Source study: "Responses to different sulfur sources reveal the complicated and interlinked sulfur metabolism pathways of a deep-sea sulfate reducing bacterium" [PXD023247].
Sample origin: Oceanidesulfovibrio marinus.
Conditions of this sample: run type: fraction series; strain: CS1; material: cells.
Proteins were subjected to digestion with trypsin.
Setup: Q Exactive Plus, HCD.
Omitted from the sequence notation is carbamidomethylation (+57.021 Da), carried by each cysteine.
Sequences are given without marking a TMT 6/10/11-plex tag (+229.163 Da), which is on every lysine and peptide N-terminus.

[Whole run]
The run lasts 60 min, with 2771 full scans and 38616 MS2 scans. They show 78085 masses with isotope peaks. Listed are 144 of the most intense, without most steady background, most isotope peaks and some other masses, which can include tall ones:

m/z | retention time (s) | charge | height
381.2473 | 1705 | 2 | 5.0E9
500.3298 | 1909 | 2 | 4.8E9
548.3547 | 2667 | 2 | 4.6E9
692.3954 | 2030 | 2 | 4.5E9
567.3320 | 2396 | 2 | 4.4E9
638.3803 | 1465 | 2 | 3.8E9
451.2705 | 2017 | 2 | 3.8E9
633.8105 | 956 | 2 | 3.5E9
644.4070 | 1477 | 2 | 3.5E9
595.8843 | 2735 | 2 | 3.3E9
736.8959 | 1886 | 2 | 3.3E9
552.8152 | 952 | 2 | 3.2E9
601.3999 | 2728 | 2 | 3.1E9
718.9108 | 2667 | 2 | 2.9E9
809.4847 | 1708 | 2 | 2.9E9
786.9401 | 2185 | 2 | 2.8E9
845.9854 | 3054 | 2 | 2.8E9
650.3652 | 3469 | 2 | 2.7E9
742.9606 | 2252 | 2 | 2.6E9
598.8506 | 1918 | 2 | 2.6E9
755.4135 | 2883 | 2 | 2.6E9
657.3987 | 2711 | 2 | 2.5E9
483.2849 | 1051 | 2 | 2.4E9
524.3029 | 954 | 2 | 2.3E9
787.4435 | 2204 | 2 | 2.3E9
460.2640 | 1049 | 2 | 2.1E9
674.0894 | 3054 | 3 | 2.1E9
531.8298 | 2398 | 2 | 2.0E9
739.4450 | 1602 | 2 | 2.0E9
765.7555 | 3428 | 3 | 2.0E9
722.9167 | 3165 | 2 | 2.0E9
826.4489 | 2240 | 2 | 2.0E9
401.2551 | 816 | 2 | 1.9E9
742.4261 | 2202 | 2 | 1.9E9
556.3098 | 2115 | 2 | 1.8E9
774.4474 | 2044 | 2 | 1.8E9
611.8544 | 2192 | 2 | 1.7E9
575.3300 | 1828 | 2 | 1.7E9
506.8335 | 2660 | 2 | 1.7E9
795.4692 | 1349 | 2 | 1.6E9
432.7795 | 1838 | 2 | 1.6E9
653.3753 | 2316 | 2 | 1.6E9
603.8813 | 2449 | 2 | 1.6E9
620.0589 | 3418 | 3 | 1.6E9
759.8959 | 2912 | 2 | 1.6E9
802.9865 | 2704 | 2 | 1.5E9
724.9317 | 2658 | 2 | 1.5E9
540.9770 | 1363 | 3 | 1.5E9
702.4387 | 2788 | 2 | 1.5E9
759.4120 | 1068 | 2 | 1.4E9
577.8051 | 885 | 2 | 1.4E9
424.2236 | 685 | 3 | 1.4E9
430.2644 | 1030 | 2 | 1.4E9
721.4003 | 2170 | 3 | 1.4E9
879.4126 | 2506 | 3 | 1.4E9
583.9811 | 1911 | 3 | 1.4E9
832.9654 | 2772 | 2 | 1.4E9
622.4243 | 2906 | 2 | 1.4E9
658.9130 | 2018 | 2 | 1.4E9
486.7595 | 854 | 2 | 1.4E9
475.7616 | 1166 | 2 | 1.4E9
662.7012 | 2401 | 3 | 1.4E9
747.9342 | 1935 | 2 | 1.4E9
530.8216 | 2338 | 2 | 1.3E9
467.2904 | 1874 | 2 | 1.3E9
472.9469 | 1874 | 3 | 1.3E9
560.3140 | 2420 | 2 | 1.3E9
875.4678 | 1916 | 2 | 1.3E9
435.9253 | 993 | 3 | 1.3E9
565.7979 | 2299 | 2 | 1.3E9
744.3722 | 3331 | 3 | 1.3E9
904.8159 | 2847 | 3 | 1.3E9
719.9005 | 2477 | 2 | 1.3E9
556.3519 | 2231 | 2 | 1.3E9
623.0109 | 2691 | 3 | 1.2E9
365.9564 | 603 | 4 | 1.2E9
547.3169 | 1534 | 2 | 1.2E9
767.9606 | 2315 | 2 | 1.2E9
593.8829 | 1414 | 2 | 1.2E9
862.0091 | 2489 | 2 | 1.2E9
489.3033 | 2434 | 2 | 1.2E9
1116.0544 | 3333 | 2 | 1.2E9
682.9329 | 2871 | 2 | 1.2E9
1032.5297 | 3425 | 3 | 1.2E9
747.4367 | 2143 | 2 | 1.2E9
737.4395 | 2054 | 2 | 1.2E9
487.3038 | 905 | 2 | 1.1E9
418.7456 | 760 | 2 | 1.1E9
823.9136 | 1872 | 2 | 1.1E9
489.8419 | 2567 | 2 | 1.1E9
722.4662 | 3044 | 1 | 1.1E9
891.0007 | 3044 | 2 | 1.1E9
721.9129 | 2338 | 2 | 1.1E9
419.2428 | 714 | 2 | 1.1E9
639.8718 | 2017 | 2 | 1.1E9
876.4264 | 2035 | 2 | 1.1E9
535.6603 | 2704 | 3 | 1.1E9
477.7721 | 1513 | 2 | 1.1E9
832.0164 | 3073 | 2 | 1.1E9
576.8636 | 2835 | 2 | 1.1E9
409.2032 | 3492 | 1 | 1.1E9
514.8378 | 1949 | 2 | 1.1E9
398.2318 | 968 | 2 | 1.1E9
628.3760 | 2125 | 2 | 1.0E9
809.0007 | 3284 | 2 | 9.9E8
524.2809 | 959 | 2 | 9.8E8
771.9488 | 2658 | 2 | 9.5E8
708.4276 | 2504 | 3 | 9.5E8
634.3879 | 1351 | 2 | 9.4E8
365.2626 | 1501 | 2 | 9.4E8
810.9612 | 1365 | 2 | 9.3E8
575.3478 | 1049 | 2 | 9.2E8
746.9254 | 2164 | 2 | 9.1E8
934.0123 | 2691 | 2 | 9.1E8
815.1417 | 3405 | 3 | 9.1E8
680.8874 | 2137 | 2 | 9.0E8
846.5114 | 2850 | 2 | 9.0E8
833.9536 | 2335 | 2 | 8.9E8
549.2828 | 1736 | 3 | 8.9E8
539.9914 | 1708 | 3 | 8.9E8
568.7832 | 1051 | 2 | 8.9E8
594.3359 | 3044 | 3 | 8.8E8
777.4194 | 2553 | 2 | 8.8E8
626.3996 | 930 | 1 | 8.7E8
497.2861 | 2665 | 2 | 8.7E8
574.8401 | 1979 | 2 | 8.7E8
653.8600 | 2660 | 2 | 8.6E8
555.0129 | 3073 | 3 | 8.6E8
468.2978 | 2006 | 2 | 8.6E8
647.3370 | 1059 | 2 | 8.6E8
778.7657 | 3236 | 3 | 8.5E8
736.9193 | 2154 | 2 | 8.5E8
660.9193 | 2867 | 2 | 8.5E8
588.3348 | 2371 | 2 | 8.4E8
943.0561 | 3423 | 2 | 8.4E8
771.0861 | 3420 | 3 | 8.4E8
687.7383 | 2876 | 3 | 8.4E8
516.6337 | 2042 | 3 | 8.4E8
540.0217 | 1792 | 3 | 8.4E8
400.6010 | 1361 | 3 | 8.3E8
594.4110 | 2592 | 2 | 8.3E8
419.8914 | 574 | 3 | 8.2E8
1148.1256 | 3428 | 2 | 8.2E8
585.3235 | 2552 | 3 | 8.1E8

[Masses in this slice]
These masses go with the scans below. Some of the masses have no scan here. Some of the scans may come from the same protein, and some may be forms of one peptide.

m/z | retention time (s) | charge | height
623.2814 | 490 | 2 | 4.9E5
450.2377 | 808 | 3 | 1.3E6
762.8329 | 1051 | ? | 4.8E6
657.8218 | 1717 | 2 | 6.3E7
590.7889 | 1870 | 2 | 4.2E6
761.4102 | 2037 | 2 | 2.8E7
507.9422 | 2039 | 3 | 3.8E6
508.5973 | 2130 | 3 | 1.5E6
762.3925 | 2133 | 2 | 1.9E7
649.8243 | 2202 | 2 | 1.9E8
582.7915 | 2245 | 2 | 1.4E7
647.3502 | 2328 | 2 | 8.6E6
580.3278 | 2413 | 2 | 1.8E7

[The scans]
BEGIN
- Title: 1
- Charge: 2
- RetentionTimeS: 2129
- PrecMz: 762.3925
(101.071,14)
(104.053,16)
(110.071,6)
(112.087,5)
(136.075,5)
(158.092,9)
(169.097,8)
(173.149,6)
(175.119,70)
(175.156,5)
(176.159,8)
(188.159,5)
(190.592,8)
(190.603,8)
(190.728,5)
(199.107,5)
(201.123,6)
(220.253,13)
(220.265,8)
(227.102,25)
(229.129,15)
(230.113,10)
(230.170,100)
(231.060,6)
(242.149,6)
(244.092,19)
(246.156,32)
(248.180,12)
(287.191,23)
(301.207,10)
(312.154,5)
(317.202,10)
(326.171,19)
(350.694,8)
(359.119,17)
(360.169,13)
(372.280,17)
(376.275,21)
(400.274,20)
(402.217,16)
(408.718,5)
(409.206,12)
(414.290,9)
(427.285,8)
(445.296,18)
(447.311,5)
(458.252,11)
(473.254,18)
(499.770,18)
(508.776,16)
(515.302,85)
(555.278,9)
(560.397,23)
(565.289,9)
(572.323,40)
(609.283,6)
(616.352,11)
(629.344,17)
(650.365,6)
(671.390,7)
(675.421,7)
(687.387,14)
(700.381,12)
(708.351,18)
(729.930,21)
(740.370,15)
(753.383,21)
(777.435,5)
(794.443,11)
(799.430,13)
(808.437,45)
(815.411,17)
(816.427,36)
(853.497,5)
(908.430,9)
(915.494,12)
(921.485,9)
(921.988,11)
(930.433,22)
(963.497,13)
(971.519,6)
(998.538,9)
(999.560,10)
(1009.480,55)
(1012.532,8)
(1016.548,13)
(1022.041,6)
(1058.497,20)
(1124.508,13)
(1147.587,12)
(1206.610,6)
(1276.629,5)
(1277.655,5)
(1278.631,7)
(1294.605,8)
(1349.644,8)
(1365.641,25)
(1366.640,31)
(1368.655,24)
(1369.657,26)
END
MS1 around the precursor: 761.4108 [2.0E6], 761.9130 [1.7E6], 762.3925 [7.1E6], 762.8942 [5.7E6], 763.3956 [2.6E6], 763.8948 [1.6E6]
Call: GIDTAEVTMMAR [secure, 99%]
Peaks accounted for:
immonium M 104.053
immonium R-NH3 112.087
y1-NH3+ 158.092
y1+ 175.119
y2-NH3+ 229.129
tag ion 230.170
y2+ 246.156
b1+ 287.191
y3-NH3+ 360.169
a2+ 372.280
b2+ 400.274
b3+ 515.302
y5+ 609.283
b4+ 616.352
b5+ 687.387
y6+ 708.351
precursor-H2O++ 753.383
b6+ 816.427
y8+ 908.430
b7+ 915.494
b8-H2O+ 998.538
y9+ 1009.480
b8+ 1016.548
y10+ 1124.508
b9+ 1147.587
b10+ 1278.631

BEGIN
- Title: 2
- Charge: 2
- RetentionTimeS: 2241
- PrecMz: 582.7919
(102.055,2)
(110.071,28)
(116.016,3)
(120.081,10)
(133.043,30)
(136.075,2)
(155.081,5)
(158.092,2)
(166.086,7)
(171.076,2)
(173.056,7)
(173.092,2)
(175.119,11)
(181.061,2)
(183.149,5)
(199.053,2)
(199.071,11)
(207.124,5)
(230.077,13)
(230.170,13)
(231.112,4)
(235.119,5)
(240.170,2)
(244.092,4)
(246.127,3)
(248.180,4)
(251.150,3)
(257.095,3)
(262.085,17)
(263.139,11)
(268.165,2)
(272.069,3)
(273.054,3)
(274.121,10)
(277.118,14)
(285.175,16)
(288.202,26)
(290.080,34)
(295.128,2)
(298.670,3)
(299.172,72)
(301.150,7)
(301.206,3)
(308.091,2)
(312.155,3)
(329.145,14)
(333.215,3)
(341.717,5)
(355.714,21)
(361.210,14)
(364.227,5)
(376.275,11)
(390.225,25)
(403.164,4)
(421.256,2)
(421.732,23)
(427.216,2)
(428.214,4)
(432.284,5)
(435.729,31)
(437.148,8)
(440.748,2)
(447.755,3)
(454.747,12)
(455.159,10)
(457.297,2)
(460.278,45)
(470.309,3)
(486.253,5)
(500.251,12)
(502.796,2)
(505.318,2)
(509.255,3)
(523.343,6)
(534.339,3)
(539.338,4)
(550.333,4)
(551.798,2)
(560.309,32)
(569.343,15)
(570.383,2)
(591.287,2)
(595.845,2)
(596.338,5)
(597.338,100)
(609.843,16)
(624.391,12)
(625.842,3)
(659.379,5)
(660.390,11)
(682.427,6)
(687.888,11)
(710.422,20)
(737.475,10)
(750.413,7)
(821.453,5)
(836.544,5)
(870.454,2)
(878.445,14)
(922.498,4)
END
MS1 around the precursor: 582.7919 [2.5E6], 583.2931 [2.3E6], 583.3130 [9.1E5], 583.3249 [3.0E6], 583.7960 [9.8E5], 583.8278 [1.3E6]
Call: MVHICEF [probable, 95%]
Peaks accounted for:
immonium E 102.055
immonium H 110.071
immonium F 120.081
immonium C(cam) 133.043
y1+ 166.086
tag ion 230.170
y2-H2O+ 277.118
y2+ 295.128
a1+ 333.215
b4++ 355.714
b1+ 361.210
int. ICE 403.164
a2+ 432.284
b5++ 435.729
y3-H2O+ 437.148
y3+ 455.159
b2+ 460.278
b6++ 500.251
a3+ 569.343
b3+ 597.338
a4+ 682.427
b4+ 710.422
b5+ 870.454

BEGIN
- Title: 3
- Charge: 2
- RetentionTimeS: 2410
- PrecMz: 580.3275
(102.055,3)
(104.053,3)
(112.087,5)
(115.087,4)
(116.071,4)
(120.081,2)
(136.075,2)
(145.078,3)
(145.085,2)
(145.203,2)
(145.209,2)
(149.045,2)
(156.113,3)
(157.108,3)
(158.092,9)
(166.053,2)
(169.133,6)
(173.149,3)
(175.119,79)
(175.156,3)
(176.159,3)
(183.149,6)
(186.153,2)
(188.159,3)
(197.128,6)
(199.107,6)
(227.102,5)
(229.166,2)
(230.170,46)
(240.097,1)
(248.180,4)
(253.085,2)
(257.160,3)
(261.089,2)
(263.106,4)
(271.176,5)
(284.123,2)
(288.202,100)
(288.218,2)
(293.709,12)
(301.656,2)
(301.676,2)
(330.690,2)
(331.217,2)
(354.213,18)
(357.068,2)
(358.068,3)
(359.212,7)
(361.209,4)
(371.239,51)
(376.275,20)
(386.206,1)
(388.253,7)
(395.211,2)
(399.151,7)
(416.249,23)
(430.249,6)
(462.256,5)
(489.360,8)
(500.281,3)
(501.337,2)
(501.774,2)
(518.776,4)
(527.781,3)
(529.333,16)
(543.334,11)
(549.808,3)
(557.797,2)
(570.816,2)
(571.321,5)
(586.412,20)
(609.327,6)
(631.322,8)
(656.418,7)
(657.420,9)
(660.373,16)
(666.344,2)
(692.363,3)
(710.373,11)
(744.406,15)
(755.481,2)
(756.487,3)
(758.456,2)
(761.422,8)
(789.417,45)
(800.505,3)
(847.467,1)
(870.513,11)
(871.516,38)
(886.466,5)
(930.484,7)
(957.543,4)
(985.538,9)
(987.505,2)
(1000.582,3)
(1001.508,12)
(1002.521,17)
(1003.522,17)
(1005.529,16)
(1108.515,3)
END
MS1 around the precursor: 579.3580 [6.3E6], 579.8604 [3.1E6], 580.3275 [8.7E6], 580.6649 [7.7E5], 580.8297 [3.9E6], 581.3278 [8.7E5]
Call: WIMEPVR [secure, 99%]
Peaks accounted for:
immonium E 102.055
immonium M 104.053
immonium R-NH3 112.087
y1-H2O+ 157.108
y1-NH3+ 158.092
y1+ 175.119
tag ion 230.170
y2-NH3+ 257.160
y3-NH3+ 354.213
y3+ 371.239
a1+ 388.253
b1+ 416.249
y4+ 500.281
a2+ 501.337
b2+ 529.333
precursor-H2O++ 571.321
y5+ 631.322
b3+ 660.373
y6+ 744.406
a4+ 761.422
b4+ 789.417
b5+ 886.466
a6+ 957.543
b6+ 985.538

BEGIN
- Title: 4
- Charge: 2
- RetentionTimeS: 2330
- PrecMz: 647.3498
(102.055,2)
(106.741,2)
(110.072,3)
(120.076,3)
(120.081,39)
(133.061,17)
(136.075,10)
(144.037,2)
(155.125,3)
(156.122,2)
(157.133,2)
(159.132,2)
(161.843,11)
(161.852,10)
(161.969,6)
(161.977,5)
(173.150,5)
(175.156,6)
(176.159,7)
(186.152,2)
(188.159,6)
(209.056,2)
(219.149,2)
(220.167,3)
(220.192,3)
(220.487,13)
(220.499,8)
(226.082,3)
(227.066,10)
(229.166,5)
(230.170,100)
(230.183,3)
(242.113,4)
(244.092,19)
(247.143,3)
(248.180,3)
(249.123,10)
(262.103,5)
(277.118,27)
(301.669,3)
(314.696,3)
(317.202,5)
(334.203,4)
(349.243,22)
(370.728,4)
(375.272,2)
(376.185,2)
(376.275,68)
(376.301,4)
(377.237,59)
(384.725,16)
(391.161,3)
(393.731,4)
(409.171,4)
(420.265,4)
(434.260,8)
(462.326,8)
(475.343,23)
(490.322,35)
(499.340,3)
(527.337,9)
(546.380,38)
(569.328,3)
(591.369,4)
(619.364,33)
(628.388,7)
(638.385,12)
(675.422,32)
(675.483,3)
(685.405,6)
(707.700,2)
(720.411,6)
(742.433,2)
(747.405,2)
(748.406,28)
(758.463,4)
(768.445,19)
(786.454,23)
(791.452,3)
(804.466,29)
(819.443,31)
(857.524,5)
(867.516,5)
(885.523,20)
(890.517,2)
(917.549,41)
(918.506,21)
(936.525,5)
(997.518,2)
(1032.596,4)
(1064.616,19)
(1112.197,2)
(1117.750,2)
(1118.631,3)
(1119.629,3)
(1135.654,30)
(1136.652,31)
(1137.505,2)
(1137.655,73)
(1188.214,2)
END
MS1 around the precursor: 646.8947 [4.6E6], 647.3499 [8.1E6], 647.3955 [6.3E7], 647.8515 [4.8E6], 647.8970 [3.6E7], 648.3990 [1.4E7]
Call: SPITGTVFEN [probable, 95%]
Peaks accounted for:
immonium E 102.055
immonium F 120.081
y1+ 133.061
tag ion 230.170
y2-H2O+ 244.092
y2+ 262.103
b1+ 317.202
y3-H2O+ 391.161
y3+ 409.171
a3+ 499.340
b3+ 527.337
b4+ 628.388
b5+ 685.405
a6+ 758.463
b6-H2O+ 768.445
b6+ 786.454
a7+ 857.524
b7-H2O+ 867.516
b7+ 885.523
b8+ 1032.596

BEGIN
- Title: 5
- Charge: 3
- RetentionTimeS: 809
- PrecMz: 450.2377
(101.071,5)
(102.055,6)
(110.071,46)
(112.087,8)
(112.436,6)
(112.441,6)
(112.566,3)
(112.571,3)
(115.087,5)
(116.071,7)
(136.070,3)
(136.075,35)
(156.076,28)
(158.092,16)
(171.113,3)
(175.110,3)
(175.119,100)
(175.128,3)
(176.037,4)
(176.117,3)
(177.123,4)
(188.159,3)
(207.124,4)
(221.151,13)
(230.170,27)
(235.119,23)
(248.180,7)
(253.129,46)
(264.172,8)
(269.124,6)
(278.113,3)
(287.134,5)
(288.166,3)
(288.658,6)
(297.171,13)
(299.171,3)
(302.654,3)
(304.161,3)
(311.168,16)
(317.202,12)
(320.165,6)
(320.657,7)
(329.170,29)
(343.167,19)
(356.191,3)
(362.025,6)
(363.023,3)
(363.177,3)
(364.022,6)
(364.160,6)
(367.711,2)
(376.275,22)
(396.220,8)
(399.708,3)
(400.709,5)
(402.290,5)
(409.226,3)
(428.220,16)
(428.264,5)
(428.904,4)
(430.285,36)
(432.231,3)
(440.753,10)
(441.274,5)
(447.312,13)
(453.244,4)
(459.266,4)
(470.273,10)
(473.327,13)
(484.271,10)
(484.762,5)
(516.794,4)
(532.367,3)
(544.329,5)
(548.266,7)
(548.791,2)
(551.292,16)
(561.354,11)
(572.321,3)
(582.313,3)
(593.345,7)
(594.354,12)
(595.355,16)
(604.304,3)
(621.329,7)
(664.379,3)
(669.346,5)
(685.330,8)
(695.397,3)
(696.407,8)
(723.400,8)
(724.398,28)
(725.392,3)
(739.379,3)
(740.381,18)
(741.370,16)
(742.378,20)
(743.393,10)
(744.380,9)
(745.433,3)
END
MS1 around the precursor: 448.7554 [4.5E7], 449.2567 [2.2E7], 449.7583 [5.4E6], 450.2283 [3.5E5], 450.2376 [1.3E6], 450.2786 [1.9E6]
Call: M[+15.9949]GNHLGIQPH [secure, 99%]
Peaks accounted for:
immonium Q 101.071
immonium H 110.071
y1+ 156.076
tag ion 230.170
y2-H2O+ 235.119
y2+ 253.129
int. GIQ 299.171
b4++ 343.167
y3-H2O+ 363.177
y3-NH3+ 364.160
int. GIQP 396.220
b5++ 399.708
b6++ 428.220
precursor-CH4SO+++ 428.904
b3-CH4SO+ 484.271
b7++ 484.762
b3+ 548.266
b8++ 548.791
y5+ 551.292
b4-CH4SO+ 621.329
y6+ 664.379
b4+ 685.330

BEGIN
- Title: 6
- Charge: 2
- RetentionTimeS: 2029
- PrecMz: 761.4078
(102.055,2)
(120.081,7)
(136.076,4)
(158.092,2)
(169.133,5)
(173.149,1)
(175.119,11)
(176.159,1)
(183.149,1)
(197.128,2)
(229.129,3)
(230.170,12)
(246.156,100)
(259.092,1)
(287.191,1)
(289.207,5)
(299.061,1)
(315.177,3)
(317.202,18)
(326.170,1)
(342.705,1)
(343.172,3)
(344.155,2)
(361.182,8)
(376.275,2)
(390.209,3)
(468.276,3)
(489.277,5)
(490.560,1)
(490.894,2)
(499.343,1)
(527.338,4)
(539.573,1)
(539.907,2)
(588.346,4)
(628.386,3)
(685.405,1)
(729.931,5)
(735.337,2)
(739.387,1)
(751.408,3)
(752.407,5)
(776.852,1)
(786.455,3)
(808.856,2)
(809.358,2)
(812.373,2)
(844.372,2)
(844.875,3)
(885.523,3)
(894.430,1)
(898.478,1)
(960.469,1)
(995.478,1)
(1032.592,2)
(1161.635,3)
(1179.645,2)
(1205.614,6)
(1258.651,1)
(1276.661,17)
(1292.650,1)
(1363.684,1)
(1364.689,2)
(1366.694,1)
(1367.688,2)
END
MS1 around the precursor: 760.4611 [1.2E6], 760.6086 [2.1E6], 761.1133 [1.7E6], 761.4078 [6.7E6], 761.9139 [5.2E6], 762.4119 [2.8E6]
Compared with scan 4, the neutral mass is about 228.12 Da heavier. Recurring here: scan 4's b1+, b3+, b4+, b5+, b6+, b7+ and b8+. Moved by the same mass: scan 4's y1+ to 361.182 (y3+ here).
Call: SPITGTVFEN[+0.9840]AR [secure, 99%]
Peaks accounted for:
immonium E 102.055
immonium F 120.081
y1-NH3+ 158.092
y1+ 175.119
y2-NH3+ 229.129
tag ion 230.170
y2+ 246.156
a1+ 289.207
b1+ 317.202
y3-H2O+ 343.172
y3-NH3+ 344.155
y3+ 361.182
a3+ 499.343
b3+ 527.338
b4+ 628.386
b5+ 685.405
precursor-H2O++ 752.407
b6+ 786.455
b7+ 885.523
y8+ 894.430
y9+ 995.478
b8+ 1032.592
b9+ 1161.635
y11+ 1205.614
b10-H2O+ 1258.651
b10+ 1276.661

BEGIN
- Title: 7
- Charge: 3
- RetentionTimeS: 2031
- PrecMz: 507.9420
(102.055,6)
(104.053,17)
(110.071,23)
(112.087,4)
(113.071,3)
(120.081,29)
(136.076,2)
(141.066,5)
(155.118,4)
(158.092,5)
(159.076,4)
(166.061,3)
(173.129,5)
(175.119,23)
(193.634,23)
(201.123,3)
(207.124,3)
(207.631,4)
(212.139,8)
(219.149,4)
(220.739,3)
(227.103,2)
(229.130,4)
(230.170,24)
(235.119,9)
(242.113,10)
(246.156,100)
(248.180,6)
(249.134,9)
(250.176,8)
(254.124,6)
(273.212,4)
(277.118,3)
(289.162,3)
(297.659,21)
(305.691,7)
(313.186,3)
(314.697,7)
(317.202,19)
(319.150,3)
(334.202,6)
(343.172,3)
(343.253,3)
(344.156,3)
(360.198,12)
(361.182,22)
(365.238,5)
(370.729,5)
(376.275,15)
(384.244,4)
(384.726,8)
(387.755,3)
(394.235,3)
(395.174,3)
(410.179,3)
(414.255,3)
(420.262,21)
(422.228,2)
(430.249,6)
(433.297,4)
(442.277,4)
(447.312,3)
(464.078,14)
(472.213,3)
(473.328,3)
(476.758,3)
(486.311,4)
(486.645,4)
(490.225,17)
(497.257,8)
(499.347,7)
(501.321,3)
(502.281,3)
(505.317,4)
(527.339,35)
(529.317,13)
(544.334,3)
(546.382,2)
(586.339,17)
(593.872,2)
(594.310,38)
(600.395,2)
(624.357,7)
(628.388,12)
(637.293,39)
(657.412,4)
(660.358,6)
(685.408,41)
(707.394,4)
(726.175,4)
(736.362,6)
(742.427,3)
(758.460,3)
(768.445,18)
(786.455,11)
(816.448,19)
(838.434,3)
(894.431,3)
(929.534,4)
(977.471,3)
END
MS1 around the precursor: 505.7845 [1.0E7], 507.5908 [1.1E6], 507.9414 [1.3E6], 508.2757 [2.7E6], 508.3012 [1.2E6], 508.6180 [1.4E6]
The same neutral mass as scan 6, in a different charge state and at about the same time. Recurring here: scan 6's b3+, b4+, b5+, b6+, y1+, y2+, y3+ and y8+.
Call: SPITGTVFEN[+0.9840]AR [secure, 99%]
Peaks accounted for:
immonium E 102.055
immonium R-NH3 112.087
immonium F 120.081
int. TG-H2O 141.066
y1-NH3+ 158.092
int. TG 159.076
int. TV-CO 173.129
y1+ 175.119
int. TV 201.123
y2-NH3+ 229.130
tag ion 230.170
y2+ 246.156
int. FE 277.118
b1+ 317.202
y5++ 319.150
y3-H2O+ 343.172
y3-NH3+ 344.156
y3+ 361.182
b2+ 414.255
y4-H2O+ 472.213
y4+ 490.225
a3+ 499.347
b3+ 527.339
y11-H2O++ 594.310
a4+ 600.395
b4+ 628.388
y5+ 637.293
a5+ 657.412
b5+ 685.408
y6+ 736.362
a6+ 758.460
b6-H2O+ 768.445
b6+ 786.455
y8+ 894.431
y9-H2O+ 977.471

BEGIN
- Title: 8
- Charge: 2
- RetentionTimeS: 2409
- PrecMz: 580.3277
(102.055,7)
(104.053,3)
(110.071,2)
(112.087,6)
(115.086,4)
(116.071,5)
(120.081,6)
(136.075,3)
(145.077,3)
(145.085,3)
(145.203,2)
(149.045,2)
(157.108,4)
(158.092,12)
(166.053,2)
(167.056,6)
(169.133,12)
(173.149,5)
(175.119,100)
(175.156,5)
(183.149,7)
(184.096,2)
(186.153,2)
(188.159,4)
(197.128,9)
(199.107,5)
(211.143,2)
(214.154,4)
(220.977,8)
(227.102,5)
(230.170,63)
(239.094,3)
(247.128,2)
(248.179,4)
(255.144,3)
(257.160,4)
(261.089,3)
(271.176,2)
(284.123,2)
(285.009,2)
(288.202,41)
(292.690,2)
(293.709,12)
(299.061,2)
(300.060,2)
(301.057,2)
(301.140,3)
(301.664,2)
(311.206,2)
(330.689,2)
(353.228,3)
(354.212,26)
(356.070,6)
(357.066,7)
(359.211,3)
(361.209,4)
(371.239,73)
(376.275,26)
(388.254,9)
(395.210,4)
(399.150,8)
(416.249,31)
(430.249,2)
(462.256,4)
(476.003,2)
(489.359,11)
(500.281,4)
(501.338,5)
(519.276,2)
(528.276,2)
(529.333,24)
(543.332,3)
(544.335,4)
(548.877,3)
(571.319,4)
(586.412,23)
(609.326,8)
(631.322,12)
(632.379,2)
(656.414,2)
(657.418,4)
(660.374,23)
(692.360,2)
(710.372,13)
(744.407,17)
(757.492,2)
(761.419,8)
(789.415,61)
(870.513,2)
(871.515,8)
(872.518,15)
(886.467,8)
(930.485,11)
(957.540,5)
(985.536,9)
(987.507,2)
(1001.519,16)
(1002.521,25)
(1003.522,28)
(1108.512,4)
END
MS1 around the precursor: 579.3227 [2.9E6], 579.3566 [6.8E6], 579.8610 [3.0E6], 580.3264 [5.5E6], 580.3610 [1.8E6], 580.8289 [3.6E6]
The same precursor as scan 3 and at about the same time. Shared peaks include scan 3's b4+, b5+, b6+, y1+, y3+, y4+, y5+ and y6+.
Call: WIMEPVR [secure, 99%]
Peaks accounted for:
immonium E 102.055
immonium M 104.053
immonium R-NH3 112.087
y1-H2O+ 157.108
y1-NH3+ 158.092
int. PV-CO 169.133
y1+ 175.119
int. PV 197.128
int. EP-CO 199.107
int. EP 227.102
tag ion 230.170
y2-NH3+ 257.160
int. ME 261.089
y3-H2O+ 353.228
y3-NH3+ 354.212
y3+ 371.239
a1+ 388.254
b1+ 416.249
y4+ 500.281
a2+ 501.338
b2+ 529.333
precursor-H2O++ 571.319
y5+ 631.322
a3+ 632.379
b3+ 660.374
y6+ 744.407
a4+ 761.419
b4+ 789.415
b5+ 886.467
a6+ 957.540
b6+ 985.536

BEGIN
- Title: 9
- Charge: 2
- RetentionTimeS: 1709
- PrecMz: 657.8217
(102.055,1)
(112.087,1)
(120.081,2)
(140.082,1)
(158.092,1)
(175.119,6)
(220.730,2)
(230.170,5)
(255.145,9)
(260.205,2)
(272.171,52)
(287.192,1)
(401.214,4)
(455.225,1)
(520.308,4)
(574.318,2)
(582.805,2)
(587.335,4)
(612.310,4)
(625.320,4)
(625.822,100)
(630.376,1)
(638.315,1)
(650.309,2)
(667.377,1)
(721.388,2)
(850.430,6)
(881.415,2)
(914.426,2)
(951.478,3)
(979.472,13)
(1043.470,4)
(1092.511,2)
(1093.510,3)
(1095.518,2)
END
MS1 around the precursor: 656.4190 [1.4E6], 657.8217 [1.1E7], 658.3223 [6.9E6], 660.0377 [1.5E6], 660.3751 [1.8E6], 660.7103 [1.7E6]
Call: GM[+15.9949]GFFEEPR [secure, 99%]
Peaks accounted for:
immonium E 102.055
immonium R-NH3 112.087
immonium F 120.081
y1-NH3+ 158.092
y1+ 175.119
tag ion 230.170
y2-NH3+ 255.145
y2+ 272.171
b1+ 287.192
y3+ 401.214
b4-CH4SO+ 574.318
precursor-CH4SO++ 625.822
b4+ 638.315
b5-CH4SO+ 721.388
b6-CH4SO+ 850.430
y7+ 881.415
b6+ 914.426
b7-CH4SO+ 979.472
b7+ 1043.470

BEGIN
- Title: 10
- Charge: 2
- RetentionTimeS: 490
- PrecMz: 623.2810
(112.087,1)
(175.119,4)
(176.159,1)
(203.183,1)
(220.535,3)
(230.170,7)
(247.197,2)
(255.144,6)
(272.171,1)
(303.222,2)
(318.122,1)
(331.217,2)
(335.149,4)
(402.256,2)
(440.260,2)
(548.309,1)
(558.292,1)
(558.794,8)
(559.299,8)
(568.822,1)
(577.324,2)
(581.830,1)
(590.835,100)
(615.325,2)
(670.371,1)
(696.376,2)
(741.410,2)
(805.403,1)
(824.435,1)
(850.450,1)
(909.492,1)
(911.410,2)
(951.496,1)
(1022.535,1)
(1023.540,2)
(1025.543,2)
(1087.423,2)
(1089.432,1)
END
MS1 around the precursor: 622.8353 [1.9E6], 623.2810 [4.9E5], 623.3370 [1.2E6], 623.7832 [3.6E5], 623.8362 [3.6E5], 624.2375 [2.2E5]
Call: YQCTECR [uncertain, 40%]
Peaks accounted for:
immonium R-NH3 112.087
y1+ 175.119
tag ion 230.170
y2-NH3+ 318.122
y2+ 335.149
b5+ 911.410

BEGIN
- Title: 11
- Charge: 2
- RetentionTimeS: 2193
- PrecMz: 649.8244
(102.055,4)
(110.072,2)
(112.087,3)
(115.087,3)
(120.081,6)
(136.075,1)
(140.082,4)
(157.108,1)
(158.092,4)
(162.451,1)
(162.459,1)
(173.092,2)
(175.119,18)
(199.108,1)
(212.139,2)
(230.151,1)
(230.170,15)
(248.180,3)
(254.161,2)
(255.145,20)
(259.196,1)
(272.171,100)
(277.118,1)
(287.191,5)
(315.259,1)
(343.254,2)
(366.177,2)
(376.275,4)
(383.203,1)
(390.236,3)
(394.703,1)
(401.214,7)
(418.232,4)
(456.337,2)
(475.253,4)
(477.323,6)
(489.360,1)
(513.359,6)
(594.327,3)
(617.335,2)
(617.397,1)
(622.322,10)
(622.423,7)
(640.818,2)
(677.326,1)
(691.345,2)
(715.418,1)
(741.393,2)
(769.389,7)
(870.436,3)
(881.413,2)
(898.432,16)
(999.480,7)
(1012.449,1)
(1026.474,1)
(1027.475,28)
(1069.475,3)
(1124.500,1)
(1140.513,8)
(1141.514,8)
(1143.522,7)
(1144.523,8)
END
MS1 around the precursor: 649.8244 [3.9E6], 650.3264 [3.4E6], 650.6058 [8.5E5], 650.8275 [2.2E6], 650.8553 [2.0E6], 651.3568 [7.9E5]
Against scan 9, the neutral mass is about 15.99 Da lighter. Recurring here: scan 9's b1+, y1+, y2+, y3+ and y7+. Moved by the same mass: that scan's b4+ to 622.322, b6+ to 898.432, b7+ to 1027.475.
Call: GMGFFEEPR [secure, 99%]
Peaks accounted for:
immonium E 102.055
immonium R-NH3 112.087
immonium F 120.081
y1-H2O+ 157.108
y1-NH3+ 158.092
y1+ 175.119
tag ion 230.170
y2-H2O+ 254.161
y2-NH3+ 255.145
a1+ 259.196
y2+ 272.171
int. FE 277.118
b1+ 287.191
y3-H2O+ 383.203
a2+ 390.236
y3+ 401.214
b2+ 418.232
b3+ 475.253
a4+ 594.327
b4+ 622.322
precursor-H2O++ 640.818
y5+ 677.326
a5+ 741.393
b5+ 769.389
a6+ 870.436
y7+ 881.413
b6+ 898.432
a7+ 999.480
y8+ 1012.449
b7+ 1027.475

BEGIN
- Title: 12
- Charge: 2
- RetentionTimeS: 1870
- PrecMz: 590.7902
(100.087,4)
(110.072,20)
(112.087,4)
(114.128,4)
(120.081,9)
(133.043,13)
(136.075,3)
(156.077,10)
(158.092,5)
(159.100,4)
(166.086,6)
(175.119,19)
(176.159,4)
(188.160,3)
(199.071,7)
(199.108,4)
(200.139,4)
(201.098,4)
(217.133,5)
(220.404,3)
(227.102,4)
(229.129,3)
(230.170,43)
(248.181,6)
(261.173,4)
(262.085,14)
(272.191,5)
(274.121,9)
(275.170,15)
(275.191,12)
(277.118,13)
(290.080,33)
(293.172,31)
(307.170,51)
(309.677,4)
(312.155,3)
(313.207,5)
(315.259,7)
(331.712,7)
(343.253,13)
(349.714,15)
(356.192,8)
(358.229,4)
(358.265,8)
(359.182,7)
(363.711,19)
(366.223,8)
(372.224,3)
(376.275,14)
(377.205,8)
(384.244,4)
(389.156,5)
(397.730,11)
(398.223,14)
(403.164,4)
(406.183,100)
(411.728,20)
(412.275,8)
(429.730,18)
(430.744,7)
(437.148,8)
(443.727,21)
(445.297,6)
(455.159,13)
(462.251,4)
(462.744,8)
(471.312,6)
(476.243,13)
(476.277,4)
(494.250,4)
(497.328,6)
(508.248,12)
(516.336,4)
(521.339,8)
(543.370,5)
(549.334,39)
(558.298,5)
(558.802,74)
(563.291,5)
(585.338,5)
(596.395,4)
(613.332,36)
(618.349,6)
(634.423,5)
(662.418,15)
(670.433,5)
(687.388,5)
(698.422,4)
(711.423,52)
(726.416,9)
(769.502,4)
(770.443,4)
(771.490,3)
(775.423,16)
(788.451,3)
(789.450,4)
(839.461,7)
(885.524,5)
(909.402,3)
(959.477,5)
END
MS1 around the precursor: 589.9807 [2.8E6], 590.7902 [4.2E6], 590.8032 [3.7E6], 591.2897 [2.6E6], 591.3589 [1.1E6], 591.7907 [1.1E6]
Compared with scan 2, this peptide measures about 16.00 Da heavier. Shared peaks include that scan's y1+ and y3+. Moved by the same mass, divided by the ion's charge: scan 2's b1+ to 377.205, b2+ to 476.277, b3+ to 613.332, b4+ to 726.416, b4++ to 363.711.
Call: M[+15.9949]VHICEF [secure, 99%]
Peaks accounted for:
immonium H 110.072
immonium F 120.081
immonium C(cam) 133.043
y1+ 166.086
tag ion 230.170
y2-H2O+ 277.118
b4++ 363.711
b1+ 377.205
b2-CH4SO+ 412.275
y3-H2O+ 437.148
b5++ 443.727
y3+ 455.159
b2+ 476.277
b6++ 508.248
b3-CH4SO+ 549.334
a3+ 585.338
b3+ 613.332
b4-CH4SO+ 662.418
a4+ 698.422
b4+ 726.416

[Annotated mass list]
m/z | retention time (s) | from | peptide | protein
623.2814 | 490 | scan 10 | YQCTECR (only a guess) | (Fe-S)-binding protein (A0A6P1ZEM3), if the peptide is right
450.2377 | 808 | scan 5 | M[+15.9949]GNHLGIQPH | (Fe-S)-binding protein (A0A6P1ZEM3)
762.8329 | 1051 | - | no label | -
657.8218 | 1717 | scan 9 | GM[+15.9949]GFFEEPR | (Fe-S)-binding protein (A0A6P1ZEM3)
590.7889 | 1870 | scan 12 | M[+15.9949]VHICEF | (Fe-S)-binding protein (A0A6P1ZEM3)
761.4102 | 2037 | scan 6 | SPITGTVFEN[+0.9840]AR | (Fe-S)-binding protein (A0A6P1ZEM3)
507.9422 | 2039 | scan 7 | SPITGTVFEN[+0.9840]AR | (Fe-S)-binding protein (A0A6P1ZEM3)
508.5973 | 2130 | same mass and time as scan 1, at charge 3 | GIDTAEVTMMAR | (Fe-S)-binding protein (A0A6P1ZEM3)
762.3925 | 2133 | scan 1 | GIDTAEVTMMAR | (Fe-S)-binding protein (A0A6P1ZEM3)
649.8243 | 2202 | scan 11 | GMGFFEEPR | (Fe-S)-binding protein (A0A6P1ZEM3)
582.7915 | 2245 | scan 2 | MVHICEF | (Fe-S)-binding protein (A0A6P1ZEM3)
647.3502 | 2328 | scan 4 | SPITGTVFEN | (Fe-S)-binding protein (A0A6P1ZEM3)
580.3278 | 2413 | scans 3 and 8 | WIMEPVR | (Fe-S)-binding protein (A0A6P1ZEM3)

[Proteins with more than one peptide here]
- Scans 1, 2, 3, 4, 5, 6, 7, 8, 9, 11 and 12: 7 peptides of (Fe-S)-binding protein (DQK91_17340, A0A6P1ZEM3). These scans cover residues 174-185, 197-203, 208-217, 352-363, 367-373 and 406-414 of its 535 residues. Scan 10 may belong here too.